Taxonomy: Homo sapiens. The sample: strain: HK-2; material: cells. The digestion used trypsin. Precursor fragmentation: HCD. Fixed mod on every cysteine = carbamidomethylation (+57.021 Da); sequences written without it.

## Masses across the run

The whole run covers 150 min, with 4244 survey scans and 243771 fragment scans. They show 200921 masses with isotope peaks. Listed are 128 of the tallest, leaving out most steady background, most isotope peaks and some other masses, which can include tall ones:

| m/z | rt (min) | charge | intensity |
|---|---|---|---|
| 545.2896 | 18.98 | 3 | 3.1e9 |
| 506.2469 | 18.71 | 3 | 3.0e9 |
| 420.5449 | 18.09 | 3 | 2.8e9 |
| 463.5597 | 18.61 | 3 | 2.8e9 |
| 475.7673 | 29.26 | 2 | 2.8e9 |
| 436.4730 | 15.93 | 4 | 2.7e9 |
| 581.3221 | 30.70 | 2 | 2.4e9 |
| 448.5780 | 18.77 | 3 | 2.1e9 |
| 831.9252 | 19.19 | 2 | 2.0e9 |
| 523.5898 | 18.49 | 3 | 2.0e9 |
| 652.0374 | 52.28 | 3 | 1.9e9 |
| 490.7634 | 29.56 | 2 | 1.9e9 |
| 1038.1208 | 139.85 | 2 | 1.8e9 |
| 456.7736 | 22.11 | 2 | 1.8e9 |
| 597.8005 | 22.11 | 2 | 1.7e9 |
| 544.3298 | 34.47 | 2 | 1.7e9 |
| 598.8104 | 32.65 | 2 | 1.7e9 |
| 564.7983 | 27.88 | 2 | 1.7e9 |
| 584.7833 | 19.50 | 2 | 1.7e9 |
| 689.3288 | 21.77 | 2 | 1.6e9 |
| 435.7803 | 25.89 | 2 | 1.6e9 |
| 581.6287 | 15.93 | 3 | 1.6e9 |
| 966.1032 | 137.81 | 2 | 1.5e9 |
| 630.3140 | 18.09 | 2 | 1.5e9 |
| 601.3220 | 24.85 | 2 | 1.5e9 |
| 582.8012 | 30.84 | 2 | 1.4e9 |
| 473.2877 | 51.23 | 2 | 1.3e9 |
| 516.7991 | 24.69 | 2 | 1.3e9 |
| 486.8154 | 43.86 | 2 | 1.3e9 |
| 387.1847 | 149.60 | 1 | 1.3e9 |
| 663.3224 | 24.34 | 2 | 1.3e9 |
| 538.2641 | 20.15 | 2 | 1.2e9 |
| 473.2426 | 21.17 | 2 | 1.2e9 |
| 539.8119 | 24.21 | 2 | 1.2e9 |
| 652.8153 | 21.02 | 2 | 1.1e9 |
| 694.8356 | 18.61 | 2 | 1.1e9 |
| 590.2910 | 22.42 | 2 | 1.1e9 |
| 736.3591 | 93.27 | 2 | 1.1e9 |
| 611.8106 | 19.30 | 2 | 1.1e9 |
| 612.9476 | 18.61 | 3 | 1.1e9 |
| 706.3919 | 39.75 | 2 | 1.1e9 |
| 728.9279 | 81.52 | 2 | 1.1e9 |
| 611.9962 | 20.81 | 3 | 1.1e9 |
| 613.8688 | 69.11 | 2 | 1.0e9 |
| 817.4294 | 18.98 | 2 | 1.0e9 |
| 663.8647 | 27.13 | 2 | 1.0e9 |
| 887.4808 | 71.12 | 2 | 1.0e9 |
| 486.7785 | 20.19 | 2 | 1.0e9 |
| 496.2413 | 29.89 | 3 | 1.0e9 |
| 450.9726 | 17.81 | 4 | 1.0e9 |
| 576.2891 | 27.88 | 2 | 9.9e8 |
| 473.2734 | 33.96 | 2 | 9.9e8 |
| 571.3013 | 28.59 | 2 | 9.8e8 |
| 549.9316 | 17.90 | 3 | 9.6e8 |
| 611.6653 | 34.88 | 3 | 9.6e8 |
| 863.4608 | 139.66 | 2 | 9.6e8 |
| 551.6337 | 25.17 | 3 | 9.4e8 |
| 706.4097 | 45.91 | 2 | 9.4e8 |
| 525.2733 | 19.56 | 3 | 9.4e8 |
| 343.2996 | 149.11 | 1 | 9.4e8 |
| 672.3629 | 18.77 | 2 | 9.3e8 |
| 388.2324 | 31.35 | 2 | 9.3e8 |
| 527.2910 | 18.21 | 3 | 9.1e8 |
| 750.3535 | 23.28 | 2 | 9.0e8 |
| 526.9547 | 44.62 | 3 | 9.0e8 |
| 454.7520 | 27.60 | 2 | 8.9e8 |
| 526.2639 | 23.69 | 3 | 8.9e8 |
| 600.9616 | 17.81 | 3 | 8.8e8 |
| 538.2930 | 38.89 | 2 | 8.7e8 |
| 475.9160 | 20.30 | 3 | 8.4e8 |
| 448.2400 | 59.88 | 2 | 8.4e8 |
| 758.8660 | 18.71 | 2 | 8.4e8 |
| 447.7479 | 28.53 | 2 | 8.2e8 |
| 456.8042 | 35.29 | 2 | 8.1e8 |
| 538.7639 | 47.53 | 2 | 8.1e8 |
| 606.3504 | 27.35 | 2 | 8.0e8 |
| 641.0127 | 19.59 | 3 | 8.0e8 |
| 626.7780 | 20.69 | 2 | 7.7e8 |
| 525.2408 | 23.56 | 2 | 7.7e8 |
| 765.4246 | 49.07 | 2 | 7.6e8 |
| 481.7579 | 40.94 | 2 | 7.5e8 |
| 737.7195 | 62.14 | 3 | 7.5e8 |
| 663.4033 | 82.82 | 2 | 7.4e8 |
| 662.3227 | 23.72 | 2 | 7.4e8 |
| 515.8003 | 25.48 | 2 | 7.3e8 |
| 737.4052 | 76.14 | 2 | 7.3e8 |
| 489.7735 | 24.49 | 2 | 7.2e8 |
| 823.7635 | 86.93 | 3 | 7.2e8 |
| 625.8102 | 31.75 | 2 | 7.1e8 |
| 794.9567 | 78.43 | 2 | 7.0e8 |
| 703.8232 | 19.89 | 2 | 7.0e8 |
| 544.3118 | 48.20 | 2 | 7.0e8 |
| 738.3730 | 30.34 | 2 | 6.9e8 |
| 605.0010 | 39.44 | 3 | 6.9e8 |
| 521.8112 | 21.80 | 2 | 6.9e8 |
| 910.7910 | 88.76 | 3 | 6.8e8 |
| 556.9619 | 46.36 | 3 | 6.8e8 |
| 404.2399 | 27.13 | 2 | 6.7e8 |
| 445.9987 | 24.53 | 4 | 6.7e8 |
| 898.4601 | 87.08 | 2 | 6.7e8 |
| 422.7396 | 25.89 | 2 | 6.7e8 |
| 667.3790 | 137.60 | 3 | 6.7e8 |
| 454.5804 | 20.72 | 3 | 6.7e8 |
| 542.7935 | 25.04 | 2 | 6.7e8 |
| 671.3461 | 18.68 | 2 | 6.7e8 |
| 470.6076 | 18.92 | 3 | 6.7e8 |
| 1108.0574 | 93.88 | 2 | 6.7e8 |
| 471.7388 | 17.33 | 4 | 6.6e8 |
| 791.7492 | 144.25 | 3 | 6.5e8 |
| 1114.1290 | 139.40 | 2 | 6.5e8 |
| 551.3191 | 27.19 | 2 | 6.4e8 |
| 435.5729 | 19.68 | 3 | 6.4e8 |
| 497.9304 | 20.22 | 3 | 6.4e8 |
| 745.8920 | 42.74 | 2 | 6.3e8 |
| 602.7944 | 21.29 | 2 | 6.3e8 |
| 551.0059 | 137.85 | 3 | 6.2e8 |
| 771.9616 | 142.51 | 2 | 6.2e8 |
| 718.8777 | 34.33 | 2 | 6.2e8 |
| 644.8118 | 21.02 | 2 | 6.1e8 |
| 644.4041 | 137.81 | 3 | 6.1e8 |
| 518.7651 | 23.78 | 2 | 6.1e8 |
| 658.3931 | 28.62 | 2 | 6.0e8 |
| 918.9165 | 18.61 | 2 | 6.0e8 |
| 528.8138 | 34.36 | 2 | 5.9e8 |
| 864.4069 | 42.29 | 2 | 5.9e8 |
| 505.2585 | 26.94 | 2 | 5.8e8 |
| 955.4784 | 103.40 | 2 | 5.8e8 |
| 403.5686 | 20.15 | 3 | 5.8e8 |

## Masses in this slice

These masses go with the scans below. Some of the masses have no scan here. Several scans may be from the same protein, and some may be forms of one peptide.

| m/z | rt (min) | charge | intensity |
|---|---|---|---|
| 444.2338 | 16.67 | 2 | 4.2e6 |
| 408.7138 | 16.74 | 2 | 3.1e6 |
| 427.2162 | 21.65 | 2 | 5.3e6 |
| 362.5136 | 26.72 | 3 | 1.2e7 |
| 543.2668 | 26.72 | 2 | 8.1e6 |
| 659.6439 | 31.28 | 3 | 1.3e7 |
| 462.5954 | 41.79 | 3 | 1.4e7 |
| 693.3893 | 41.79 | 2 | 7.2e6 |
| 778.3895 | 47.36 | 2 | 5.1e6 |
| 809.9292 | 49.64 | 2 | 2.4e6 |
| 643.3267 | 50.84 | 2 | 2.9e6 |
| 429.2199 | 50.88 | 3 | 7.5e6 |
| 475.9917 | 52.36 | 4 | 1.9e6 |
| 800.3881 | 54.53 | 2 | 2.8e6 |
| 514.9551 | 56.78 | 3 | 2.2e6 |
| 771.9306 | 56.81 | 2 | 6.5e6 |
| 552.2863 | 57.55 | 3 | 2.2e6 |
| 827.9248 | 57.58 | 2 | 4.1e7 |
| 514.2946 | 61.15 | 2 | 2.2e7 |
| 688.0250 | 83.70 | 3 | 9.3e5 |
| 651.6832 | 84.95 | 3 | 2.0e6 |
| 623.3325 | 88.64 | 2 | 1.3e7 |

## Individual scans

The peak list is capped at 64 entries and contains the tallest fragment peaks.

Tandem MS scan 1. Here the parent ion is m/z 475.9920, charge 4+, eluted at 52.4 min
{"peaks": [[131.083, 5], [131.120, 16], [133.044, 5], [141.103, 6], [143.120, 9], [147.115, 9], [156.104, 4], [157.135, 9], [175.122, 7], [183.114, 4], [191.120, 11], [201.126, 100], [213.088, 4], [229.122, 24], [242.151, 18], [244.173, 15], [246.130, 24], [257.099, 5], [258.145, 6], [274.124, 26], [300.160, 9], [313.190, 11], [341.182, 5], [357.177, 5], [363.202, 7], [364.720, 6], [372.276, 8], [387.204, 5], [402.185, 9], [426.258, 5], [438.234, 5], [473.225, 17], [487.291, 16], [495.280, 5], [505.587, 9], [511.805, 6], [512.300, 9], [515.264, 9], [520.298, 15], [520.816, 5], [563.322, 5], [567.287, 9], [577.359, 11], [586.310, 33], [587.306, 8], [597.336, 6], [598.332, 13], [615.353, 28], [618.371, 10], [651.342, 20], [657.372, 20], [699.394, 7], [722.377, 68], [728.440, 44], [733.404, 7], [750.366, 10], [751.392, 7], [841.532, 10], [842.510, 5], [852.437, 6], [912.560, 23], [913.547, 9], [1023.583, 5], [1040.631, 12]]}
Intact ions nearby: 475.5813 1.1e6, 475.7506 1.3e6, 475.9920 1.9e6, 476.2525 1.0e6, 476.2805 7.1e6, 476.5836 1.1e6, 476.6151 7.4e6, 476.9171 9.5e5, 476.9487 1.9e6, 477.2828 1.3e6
Possible identities:
#1 DISAPDVDVHGPDWHLK (confidence 0.30)
From: Neuroblast differentiation-associated protein AHNAK (AHNAK, Q09666), if the peptide is right
Assignments: 147.115 y1 | 852.437 y7 | 473.225 y12+++ | 505.587 y13+++ | 229.122 b2 | 201.126 a2

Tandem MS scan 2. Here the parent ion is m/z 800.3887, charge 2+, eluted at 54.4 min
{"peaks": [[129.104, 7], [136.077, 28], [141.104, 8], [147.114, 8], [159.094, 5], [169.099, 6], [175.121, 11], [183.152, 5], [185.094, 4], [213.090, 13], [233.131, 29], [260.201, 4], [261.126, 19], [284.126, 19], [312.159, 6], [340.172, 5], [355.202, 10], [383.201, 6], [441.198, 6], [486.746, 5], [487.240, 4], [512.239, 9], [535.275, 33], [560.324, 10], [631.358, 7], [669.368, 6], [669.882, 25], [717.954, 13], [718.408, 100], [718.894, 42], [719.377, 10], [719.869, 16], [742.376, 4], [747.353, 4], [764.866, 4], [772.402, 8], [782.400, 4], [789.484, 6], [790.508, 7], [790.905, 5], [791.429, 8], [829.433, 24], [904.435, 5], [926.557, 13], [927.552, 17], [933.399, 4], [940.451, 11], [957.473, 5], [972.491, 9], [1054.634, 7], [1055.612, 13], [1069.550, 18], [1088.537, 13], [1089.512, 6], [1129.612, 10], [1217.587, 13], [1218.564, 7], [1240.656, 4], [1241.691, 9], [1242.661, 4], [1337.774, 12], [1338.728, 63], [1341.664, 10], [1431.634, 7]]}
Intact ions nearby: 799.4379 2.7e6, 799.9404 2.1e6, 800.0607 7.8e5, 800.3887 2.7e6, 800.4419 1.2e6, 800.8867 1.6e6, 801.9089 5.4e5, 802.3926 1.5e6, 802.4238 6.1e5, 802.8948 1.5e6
Possible identities:
#1 APDVEMQGPDWNLK (confidence 0.99)
From: Neuroblast differentiation-associated protein AHNAK (AHNAK, Q09666)
Assignments: 147.114 y1 | 260.201 y2 | 560.324 y4 | 772.402 y6 | 829.433 y7 | 957.473 y8 | 1088.537 y9 | 1217.587 y10 | 764.866 y13++ | 169.099 b2 | 284.126 b3 | 383.201 b4 | 512.239 b5 | 129.104 y1-H2O | 940.451 y8-NH3 | 141.104 a2 | 355.202 a4 | 159.094 immonium W

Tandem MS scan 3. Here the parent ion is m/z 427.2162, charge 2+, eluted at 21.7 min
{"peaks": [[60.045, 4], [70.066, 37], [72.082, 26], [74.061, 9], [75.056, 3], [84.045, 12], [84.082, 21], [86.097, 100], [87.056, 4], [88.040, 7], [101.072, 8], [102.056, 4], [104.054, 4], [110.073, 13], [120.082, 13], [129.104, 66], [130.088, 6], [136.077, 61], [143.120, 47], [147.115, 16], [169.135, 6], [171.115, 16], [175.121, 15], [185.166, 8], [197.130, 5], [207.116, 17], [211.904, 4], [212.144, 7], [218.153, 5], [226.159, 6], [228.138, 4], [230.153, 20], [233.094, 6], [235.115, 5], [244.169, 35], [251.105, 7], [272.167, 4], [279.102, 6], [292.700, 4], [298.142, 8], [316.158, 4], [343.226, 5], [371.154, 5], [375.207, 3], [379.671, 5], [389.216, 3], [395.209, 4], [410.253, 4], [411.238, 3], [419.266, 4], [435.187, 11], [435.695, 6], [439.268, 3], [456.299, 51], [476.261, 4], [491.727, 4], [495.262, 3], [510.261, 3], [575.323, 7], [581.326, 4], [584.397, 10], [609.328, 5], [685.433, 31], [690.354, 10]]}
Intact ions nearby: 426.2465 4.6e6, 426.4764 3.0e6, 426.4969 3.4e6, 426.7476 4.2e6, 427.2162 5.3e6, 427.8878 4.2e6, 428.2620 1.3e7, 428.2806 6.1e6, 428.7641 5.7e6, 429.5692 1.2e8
Possible identities:
#1 YDVTMPK (confidence 0.90)
From: Neuroblast differentiation-associated protein AHNAK (AHNAK, Q09666)
Assignments: 147.115 y1 | 244.169 y2 | 375.207 y3 | 476.261 y4 | 575.323 y5 | 690.354 y6 | 279.102 b2 | 129.104 y1-H2O | 130.088 y1-NH3 | 226.159 y2-H2O | 251.105 a2 | 70.066 immonium P | 72.082 immonium V | 74.061 immonium T | 84.082 immonium K-NH3 | 88.040 immonium D | 104.054 immonium M | 136.077 immonium Y

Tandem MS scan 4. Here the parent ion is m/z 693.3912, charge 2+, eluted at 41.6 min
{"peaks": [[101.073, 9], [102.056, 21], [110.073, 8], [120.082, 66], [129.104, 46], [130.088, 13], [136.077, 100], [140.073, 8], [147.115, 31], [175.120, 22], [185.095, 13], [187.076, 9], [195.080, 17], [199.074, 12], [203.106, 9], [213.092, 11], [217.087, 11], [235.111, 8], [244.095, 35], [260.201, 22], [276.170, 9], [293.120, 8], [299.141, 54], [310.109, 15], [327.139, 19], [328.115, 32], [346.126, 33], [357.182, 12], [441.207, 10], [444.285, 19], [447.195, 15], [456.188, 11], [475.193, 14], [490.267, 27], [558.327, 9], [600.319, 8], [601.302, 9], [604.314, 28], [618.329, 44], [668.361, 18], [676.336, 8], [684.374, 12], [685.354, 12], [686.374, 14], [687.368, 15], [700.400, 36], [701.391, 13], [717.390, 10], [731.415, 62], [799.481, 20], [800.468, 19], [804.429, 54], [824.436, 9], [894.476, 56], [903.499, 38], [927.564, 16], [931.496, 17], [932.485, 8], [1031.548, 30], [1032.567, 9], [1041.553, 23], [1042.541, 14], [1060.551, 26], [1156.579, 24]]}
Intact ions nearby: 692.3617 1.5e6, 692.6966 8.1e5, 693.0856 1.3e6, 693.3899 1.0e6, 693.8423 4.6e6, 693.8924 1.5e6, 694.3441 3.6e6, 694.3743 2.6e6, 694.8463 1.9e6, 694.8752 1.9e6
Possible identities:
#1 ESEIKVPDVELK (confidence 0.85)
From: Neuroblast differentiation-associated protein AHNAK (AHNAK, Q09666)
Assignments: 147.115 y1 | 260.201 y2 | 700.400 y6 | 927.564 y8 | 217.087 b2 | 346.126 b3 | 686.374 b6 | 129.104 y1-H2O | 130.088 y1-NH3 | 199.074 b2-H2O | 328.115 b3-H2O | 441.207 b4-H2O | 490.267 b9-H2O++ | 102.056 a1

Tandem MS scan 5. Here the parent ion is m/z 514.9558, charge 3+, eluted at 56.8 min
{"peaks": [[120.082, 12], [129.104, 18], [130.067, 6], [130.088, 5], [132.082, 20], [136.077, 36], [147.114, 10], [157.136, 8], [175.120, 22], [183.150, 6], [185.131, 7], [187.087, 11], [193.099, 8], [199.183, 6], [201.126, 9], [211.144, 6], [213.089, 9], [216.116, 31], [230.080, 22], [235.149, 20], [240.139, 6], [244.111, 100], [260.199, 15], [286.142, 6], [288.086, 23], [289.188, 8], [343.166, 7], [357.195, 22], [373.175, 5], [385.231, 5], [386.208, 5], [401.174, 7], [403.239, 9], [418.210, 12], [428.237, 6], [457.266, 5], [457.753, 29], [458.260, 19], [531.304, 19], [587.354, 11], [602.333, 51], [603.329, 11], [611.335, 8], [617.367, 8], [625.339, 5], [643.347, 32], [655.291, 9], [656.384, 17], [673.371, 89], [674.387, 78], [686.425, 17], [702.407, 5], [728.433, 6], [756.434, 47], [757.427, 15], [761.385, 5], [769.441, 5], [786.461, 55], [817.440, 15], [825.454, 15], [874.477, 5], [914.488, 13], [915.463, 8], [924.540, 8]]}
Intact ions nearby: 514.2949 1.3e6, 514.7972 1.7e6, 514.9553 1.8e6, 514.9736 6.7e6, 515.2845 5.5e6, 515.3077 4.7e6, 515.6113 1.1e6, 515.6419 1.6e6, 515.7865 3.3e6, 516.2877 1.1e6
Possible identities:
#1 APKMSLPDVDLDLK selected as M+1 (confidence 0.90)
From: Neuroblast differentiation-associated protein AHNAK (AHNAK, Q09666)
Assignments: 147.114 y1 | 260.199 y2 | 603.329 y5 | 702.407 y6 | 817.440 y7 | 914.488 y8 | 457.753 y8++ | 428.237 b4 | 129.104 y1-H2O | 130.088 y1-NH3 | 611.335 b6-NH3

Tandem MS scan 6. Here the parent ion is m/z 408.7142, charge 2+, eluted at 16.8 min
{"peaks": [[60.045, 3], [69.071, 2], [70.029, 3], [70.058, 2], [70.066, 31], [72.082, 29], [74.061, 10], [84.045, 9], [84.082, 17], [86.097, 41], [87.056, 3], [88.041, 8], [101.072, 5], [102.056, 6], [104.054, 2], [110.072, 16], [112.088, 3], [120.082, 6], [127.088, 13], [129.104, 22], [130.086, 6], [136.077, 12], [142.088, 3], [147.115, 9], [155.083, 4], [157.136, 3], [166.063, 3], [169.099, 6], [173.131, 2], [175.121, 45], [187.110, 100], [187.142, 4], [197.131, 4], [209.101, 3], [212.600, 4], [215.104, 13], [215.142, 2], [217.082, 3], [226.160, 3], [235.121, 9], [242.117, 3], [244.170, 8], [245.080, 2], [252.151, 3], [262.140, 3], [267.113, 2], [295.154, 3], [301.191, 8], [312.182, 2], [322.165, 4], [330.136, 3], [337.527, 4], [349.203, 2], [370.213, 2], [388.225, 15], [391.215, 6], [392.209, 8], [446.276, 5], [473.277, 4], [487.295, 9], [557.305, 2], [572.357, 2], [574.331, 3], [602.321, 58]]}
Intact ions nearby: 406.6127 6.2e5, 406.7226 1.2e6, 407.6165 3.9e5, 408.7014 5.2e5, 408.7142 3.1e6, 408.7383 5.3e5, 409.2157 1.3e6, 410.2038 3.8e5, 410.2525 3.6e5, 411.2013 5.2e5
Possible identities:
#1 DVDVSGPK (confidence 0.99)
From: Neuroblast differentiation-associated protein AHNAK (AHNAK, Q09666)
Assignments: 147.115 y1 | 244.170 y2 | 301.191 y3 | 388.225 y4 | 487.295 y5 | 602.321 y6 | 215.104 b2 | 330.136 b3 | 129.104 y1-H2O | 130.086 y1-NH3 | 226.160 y2-H2O | 370.213 y4-H2O | 88.041 a1 | 187.110 a2 | 127.088 internal GP-CO | 155.083 internal GP | 242.117 internal SGP | 60.045 immonium S | 70.066 immonium P | 72.082 immonium V | 84.082 immonium K-NH3

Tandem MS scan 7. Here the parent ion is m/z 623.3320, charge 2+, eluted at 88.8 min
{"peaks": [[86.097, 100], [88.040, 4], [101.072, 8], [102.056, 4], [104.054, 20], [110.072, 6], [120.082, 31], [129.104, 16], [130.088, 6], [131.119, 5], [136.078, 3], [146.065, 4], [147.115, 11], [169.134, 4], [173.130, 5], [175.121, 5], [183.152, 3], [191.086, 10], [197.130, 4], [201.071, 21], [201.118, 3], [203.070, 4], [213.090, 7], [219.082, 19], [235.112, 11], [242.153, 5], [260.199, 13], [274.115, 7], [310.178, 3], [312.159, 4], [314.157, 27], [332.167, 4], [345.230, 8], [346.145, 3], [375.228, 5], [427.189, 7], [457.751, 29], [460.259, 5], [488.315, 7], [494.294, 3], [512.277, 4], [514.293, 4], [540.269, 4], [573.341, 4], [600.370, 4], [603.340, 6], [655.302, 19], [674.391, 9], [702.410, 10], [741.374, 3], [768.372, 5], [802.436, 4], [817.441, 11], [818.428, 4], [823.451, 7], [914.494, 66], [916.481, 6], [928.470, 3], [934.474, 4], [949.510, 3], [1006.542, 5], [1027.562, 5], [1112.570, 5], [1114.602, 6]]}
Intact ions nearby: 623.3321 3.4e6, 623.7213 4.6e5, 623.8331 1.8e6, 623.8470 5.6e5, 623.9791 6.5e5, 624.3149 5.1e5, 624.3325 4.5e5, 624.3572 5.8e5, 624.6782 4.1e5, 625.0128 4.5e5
Possible identities:
#1 MSLPDVDLDLK (confidence 0.99)
From: Neuroblast differentiation-associated protein AHNAK (AHNAK, Q09666)
Assignments: 147.115 y1 | 260.199 y2 | 375.228 y3 | 488.315 y4 | 603.340 y5 | 702.410 y6 | 817.441 y7 | 914.494 y8 | 457.751 y8++ | 514.293 y9++ | 1114.602 y10 | 219.082 b2 | 332.167 b3 | 129.104 y1-H2O | 130.088 y1-NH3 | 201.071 b2-H2O | 314.157 b3-H2O | 191.086 a2 | 213.090 internal PD | 312.159 internal PDV | 427.189 internal PDVD | 540.269 internal PDVDL | 655.302 internal PDVDLD | 86.097 immonium L/I | 88.040 immonium D | 104.054 immonium M

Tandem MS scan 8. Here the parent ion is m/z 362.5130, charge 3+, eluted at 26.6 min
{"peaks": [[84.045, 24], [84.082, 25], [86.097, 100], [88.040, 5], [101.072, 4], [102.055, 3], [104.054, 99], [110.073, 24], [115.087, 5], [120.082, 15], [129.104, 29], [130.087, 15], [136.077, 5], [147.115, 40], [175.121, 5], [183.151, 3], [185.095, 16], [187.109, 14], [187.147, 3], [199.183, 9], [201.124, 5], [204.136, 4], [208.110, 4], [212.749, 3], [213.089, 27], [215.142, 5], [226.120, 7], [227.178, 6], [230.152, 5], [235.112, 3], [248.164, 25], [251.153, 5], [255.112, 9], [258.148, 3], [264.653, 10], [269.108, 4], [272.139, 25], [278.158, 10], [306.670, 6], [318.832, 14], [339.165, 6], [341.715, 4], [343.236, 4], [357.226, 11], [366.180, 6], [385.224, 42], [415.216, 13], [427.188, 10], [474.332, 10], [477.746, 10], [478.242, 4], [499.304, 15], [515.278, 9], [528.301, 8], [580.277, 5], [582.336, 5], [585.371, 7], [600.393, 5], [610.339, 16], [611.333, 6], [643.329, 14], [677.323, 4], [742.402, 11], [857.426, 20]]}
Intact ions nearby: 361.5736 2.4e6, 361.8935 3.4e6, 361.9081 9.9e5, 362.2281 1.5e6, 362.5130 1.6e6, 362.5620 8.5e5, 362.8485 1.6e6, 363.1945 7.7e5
Possible identities:
#1 MPDVDLHMK (confidence 0.99)
From: Neuroblast differentiation-associated protein AHNAK (AHNAK, Q09666)
Assignments: 147.115 y1 | 278.158 y2 | 415.216 y3 | 208.110 y3++ | 528.301 y4 | 264.653 y4++ | 643.329 y5 | 742.402 y6 | 857.426 y7 | 477.746 y8++ | 318.832 y8+++ | 129.104 y1-H2O | 130.087 y1-NH3 | 185.095 internal PD-CO | 213.089 internal PD | 251.153 internal LH | 269.108 internal HM | 366.180 internal DLH | 427.188 internal PDVD | 84.082 immonium K-NH3 | 86.097 immonium L/I | 88.040 immonium D | 104.054 immonium M | 110.073 immonium H

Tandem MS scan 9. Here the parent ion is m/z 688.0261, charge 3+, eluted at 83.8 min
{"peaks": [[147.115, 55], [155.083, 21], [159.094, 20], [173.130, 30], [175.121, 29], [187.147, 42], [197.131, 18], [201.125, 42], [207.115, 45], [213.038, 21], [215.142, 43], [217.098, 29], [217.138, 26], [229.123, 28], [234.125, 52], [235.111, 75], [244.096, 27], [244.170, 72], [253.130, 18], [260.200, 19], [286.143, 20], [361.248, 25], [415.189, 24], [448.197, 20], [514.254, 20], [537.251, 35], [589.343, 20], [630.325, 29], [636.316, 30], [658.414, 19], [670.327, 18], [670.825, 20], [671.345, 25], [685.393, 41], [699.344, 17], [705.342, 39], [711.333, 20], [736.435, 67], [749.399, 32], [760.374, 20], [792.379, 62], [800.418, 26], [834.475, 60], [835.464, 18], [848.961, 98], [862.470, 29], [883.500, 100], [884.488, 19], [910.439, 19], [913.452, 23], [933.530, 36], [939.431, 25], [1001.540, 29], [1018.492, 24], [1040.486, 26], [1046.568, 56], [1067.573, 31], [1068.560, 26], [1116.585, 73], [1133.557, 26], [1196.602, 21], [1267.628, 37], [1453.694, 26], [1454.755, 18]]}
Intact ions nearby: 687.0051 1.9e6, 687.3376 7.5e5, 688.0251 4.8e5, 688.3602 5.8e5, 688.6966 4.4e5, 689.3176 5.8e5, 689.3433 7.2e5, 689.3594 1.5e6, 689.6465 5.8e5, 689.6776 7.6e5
Possible identities:
#1 FSMPGFKAEGPEVDVNLPK (confidence 0.99)
From: Neuroblast differentiation-associated protein AHNAK (AHNAK, Q09666)
Assignments: 147.115 y1 | 244.170 y2 | 685.393 y6 | 1067.573 y10 | 1196.602 y11 | 1267.628 y12 | 800.418 y15++ | 848.961 y16++ | 235.111 b2 | 217.098 b2-H2O | 207.115 a2 | 630.325 internal PGFKAE

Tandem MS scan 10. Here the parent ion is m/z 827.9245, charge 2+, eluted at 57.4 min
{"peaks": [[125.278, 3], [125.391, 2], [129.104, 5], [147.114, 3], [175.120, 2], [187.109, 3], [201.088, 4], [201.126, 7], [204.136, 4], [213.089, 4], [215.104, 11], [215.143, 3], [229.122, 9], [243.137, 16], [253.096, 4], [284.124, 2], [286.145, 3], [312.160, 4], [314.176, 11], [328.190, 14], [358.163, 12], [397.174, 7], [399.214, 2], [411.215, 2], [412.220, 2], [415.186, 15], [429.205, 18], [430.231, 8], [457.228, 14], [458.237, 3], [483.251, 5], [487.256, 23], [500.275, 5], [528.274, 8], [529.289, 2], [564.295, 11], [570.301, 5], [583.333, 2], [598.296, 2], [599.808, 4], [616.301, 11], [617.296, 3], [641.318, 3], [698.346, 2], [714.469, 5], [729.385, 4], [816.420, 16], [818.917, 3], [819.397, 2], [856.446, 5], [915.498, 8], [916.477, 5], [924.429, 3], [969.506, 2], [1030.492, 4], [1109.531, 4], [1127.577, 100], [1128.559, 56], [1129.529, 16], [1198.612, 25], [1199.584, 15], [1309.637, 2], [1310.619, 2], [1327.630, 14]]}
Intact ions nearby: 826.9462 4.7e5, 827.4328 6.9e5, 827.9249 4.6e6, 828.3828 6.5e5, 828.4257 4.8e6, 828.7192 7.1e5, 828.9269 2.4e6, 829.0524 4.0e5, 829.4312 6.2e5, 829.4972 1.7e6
Possible identities:
#1 VDIEAPDVSLEGPEGK (confidence 0.99)
From: Neuroblast differentiation-associated protein AHNAK (AHNAK, Q09666)
Assignments: 147.114 y1 | 204.136 y2 | 430.231 y4 | 487.256 y5 | 616.301 y6 | 729.385 y7 | 816.420 y8 | 915.498 y9 | 458.237 y9++ | 1127.577 y11 | 564.295 y11++ | 1198.612 y12 | 599.808 y12++ | 1327.630 y13 | 215.104 b2 | 328.190 b3 | 457.228 b4 | 528.274 b5 | 129.104 y1-H2O | 412.220 y4-H2O | 598.296 y6-H2O | 1309.637 y13-H2O | 1310.619 y13-NH3 | 187.109 a2 | 500.275 a5 | 818.917 parent-H2O++ | 819.397 parent-NH3++ | 201.088 internal EA | 201.126 internal SL | 213.089 internal PD | 215.143 internal IE-CO | 229.122 internal DI | 243.137 internal IE | 284.124 internal APD | 312.160 internal PDV | 314.176 internal IEA | 358.163 internal DIE | 429.205 internal DIEA | 641.318 internal PDVSLE

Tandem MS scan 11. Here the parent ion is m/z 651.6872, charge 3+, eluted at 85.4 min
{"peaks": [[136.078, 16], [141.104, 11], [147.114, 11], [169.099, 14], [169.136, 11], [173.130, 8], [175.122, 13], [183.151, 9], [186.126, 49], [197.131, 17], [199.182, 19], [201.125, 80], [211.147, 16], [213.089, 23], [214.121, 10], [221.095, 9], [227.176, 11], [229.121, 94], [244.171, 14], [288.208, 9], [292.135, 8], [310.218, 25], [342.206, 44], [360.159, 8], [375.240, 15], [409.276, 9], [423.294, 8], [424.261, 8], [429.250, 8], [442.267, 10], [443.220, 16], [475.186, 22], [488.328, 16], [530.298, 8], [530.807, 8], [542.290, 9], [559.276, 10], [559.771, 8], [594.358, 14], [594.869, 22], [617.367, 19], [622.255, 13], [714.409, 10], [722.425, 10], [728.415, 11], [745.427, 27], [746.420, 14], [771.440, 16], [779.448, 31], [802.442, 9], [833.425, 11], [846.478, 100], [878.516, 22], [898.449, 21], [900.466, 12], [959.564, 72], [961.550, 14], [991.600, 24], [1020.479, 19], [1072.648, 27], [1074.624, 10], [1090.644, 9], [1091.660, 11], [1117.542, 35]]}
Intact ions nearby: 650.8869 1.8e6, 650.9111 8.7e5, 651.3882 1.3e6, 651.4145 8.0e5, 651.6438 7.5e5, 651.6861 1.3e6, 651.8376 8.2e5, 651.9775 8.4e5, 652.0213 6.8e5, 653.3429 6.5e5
Possible identities:
#1 VDVEVPDVSLEGPEGK(carb)LK (confidence 0.20)
#2 VDVEVPDVSLEGPEGKLK(carb) (confidence 0.20)
The fragments leave the site open.
From: Neuroblast differentiation-associated protein AHNAK (AHNAK, Q09666), if the peptide is right
Assignments under the best match: 147.114 y1 | 488.328 y4 | 617.367 y5 | 714.409 y6 | 771.440 y7 | 900.466 y8 | 443.220 b4 | 542.290 b5

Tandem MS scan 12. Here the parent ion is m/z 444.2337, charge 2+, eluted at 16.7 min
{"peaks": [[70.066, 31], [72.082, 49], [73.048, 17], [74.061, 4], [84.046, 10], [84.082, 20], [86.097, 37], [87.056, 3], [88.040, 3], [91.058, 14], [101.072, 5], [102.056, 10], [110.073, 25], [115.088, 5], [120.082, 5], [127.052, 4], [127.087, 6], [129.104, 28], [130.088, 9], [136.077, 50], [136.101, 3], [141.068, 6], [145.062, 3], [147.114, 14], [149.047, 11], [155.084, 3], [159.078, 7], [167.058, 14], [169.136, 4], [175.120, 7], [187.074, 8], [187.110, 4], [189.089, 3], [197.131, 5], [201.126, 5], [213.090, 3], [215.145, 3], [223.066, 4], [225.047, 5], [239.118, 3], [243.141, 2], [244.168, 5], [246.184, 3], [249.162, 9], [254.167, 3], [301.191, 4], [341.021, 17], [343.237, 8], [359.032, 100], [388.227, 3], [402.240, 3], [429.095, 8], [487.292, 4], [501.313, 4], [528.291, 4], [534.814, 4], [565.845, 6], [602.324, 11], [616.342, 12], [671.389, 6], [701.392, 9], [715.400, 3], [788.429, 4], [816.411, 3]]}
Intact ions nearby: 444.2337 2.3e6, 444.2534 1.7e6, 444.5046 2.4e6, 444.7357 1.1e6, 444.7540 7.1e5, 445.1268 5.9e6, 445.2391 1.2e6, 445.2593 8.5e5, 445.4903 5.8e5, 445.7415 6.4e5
Against scan 6, this peptide measures about 71.04 Da heavier. The peaks in common include scan 6's y1, y2, y3, y4, y5 and y6.
Possible identities:
#1 ADVDVSGPK (confidence 0.98)
From: Neuroblast differentiation-associated protein AHNAK (AHNAK, Q09666)
Assignments: 147.114 y1 | 244.168 y2 | 301.191 y3 | 388.227 y4 | 487.292 y5 | 602.324 y6 | 701.392 y7 | 187.074 b2 | 129.104 y1-H2O | 130.088 y1-NH3 | 159.078 a2 | 70.066 immonium P | 72.082 immonium V | 84.082 immonium K-NH3 | 88.040 immonium D

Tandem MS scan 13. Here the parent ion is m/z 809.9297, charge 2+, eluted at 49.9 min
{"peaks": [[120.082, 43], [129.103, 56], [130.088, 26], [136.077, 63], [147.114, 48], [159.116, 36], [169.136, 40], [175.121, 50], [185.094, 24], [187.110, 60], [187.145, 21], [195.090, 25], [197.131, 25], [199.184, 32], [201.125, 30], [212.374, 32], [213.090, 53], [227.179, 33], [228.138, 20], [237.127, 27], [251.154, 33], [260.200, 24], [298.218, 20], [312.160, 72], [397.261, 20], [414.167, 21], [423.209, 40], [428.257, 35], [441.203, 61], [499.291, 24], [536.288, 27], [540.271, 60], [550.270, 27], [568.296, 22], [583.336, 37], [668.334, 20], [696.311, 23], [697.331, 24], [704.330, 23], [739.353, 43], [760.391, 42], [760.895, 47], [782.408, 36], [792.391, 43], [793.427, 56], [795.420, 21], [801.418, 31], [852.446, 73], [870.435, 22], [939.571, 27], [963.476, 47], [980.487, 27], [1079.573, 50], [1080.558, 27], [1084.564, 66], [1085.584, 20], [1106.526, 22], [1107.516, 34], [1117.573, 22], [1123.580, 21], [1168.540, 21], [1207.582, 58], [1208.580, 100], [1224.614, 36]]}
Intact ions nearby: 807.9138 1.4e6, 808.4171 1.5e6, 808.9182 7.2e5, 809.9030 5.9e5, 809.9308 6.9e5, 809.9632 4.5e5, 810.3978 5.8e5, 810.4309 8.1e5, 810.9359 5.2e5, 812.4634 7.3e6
Possible identities:
#1 VPDVEVQGPDWHLK (confidence 0.98)
From: Neuroblast differentiation-associated protein AHNAK (AHNAK, Q09666)
Assignments: 147.114 y1 | 260.200 y2 | 397.261 y3 | 583.336 y4 | 795.420 y6 | 852.446 y7 | 980.487 y8 | 1079.573 y9 | 760.391 y13++ | 197.131 b2 | 312.160 b3 | 540.271 b5 | 129.103 y1-H2O | 130.088 y1-NH3 | 963.476 y8-NH3 | 169.136 a2 | 801.418 parent-NH3++ | 441.203 internal PDVE | 668.334 internal PDVEVQ | 760.895 y13++ 13C

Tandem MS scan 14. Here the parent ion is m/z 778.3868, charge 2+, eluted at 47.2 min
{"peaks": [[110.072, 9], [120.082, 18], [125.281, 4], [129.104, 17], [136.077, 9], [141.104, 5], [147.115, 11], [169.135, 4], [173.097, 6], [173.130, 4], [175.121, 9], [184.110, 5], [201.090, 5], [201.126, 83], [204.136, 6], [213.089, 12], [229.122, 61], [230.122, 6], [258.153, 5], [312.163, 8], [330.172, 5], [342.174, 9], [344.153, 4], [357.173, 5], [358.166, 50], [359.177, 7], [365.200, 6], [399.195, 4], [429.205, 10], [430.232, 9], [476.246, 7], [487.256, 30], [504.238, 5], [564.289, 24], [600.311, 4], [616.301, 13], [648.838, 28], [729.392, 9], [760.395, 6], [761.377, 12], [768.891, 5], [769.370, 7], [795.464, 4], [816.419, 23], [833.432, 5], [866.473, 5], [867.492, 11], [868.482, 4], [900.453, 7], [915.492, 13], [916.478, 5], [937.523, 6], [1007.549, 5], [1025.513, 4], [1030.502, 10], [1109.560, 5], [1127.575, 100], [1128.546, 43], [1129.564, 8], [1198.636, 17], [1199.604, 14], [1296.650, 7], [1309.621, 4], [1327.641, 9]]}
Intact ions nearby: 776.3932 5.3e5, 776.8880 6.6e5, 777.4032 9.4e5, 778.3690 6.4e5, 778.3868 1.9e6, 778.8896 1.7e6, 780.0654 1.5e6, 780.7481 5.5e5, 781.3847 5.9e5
Against scan 10, the neutral mass is about 99.08 Da lighter. Recurring here: that scan's y5, y6, y7, y8, y9, y11, y11++ and y13. Shifted by that mass: that scan's b3 to 229.122 (b2 here), b5 to 429.205 (b4 here).
Possible identities:
#1 DIEAPDVSLEGPEGK (confidence 0.99)
From: Neuroblast differentiation-associated protein AHNAK (AHNAK, Q09666)
Assignments: 147.115 y1 | 204.136 y2 | 430.232 y4 | 487.256 y5 | 616.301 y6 | 729.392 y7 | 365.200 y7++ | 816.419 y8 | 915.492 y9 | 1030.502 y10 | 1127.575 y11 | 564.289 y11++ | 1327.641 y13 | 229.122 b2 | 358.166 b3 | 429.205 b4 | 129.104 y1-H2O | 1109.560 y11-H2O | 1309.621 y13-H2O | 201.126 a2 | 330.172 a3 | 769.370 parent-H2O++ | 201.090 internal EA | 213.089 internal PD | 399.195 internal PDVS

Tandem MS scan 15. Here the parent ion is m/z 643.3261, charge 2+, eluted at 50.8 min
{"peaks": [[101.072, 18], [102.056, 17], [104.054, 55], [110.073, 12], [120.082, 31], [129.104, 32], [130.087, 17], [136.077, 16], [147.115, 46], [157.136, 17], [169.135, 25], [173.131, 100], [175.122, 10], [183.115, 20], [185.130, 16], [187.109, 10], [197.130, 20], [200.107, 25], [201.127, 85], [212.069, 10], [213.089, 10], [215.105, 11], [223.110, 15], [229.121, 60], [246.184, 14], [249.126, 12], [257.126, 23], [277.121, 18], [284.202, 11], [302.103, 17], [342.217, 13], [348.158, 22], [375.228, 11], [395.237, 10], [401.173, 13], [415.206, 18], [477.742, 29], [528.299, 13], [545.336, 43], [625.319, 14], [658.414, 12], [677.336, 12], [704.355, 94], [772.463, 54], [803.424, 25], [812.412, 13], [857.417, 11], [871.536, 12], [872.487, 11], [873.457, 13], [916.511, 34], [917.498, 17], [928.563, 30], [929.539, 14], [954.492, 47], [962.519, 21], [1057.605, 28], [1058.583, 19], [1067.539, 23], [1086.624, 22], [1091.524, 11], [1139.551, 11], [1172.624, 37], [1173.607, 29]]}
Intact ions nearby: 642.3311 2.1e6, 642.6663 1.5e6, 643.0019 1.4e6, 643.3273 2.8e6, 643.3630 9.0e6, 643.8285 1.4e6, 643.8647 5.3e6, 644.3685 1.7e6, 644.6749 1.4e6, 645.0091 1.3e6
Against scan 8, this peptide measures about 200.12 Da heavier. Shared peaks include that scan's y1, y3, y4, y7 and y8++.
Possible identities:
#1 ISMPDVDLHMK (confidence 0.99)
From: Neuroblast differentiation-associated protein AHNAK (AHNAK, Q09666)
Assignments: 147.115 y1 | 415.206 y3 | 528.299 y4 | 857.417 y7 | 954.492 y8 | 477.742 y8++ | 201.127 b2 | 1139.551 b10 | 129.104 y1-H2O | 130.087 y1-NH3 | 625.319 y5-H2O | 183.115 b2-H2O | 173.131 a2 | 104.054 immonium M | 110.073 immonium H

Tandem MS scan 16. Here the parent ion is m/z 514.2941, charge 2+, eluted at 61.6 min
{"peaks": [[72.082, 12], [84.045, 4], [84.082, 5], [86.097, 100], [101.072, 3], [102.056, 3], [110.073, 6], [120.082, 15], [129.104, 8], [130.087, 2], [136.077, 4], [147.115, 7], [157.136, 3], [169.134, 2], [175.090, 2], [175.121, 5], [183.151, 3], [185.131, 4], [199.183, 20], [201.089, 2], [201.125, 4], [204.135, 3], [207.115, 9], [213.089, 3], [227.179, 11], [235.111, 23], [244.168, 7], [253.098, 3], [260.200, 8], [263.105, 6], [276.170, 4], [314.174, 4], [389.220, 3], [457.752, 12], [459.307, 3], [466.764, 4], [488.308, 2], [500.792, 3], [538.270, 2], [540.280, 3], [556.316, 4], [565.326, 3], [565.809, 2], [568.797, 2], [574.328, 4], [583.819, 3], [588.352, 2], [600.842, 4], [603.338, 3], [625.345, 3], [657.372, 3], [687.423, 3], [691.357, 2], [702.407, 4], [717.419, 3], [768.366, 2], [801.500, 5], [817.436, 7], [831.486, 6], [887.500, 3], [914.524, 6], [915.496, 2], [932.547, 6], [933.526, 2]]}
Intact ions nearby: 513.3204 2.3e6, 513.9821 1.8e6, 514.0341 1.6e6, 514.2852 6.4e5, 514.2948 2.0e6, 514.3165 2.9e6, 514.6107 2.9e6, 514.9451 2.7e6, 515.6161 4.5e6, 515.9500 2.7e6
Possible identities:
#1 IPDVDLDLK (confidence 0.45)
#2 LPDVDLDLK (confidence 0.45)
Leucine and isoleucine cannot be told apart here.
From: Neuroblast differentiation-associated protein AHNAK (AHNAK, Q09666)
Assignments under the best match: 147.115 y1 | 260.200 y2 | 488.308 y4 | 603.338 y5 | 702.407 y6 | 817.436 y7 | 457.752 y8++ | 540.280 b5 | 768.366 b7 | 129.104 y1-H2O | 130.087 y1-NH3 | 183.151 a2 | 72.082 immonium V | 84.082 immonium K-NH3 | 86.097 immonium L/I

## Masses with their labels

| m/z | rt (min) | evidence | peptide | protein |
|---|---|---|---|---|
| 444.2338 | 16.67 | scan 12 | ADVDVSGPK | AHNAK |
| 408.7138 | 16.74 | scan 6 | DVDVSGPK | AHNAK |
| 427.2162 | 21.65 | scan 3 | YDVTMPK | AHNAK |
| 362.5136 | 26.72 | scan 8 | MPDVDLHMK | AHNAK |
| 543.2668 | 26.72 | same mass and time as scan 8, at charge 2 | MPDVDLHMK | AHNAK |
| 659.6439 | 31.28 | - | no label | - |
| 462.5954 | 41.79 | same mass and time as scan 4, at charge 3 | ESEIKVPDVELK | AHNAK |
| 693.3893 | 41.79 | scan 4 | ESEIKVPDVELK | AHNAK |
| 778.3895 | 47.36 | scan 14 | DIEAPDVSLEGPEGK | AHNAK |
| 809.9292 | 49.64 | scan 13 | VPDVEVQGPDWHLK | AHNAK |
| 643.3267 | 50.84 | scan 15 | ISMPDVDLHMK | AHNAK |
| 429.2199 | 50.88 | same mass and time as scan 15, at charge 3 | ISMPDVDLHMK | AHNAK |
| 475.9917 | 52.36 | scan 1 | DISAPDVDVHGPDWHLK (only a guess) | AHNAK, if the peptide is right |
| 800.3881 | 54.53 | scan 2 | APDVEMQGPDWNLK | AHNAK |
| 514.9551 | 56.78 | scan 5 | APKMSLPDVDLDLK selected as M+1 | AHNAK |
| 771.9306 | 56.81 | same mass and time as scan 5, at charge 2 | APKMSLPDVDLDLK selected as M+1 | AHNAK |
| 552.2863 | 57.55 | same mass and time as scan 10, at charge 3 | VDIEAPDVSLEGPEGK | AHNAK |
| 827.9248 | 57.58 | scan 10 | VDIEAPDVSLEGPEGK | AHNAK |
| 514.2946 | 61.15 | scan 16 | IPDVDLDLK (I or L uncertain) | AHNAK |
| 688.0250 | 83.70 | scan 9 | FSMPGFKAEGPEVDVNLPK | AHNAK |
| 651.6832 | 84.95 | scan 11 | VDVEVPDVSLEGPEGK(carb)LK (only a guess) | AHNAK, if the peptide is right |
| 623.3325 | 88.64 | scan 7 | MSLPDVDLDLK | AHNAK |

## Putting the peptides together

- Scans 2, 3, 4, 5, 6, 7, 8, 9, 10, 12, 13, 14, 15 and 16: 14 peptides of Neuroblast differentiation-associated protein AHNAK (AHNAK, Q09666). These scans cover residues 836-842, 844-855, 863-876, 885-903, 946-956, 984-997, 1064-1077, 1162-1177 and 1409-1417 of its 5890 residues. Scans 1 and 11 may belong here too.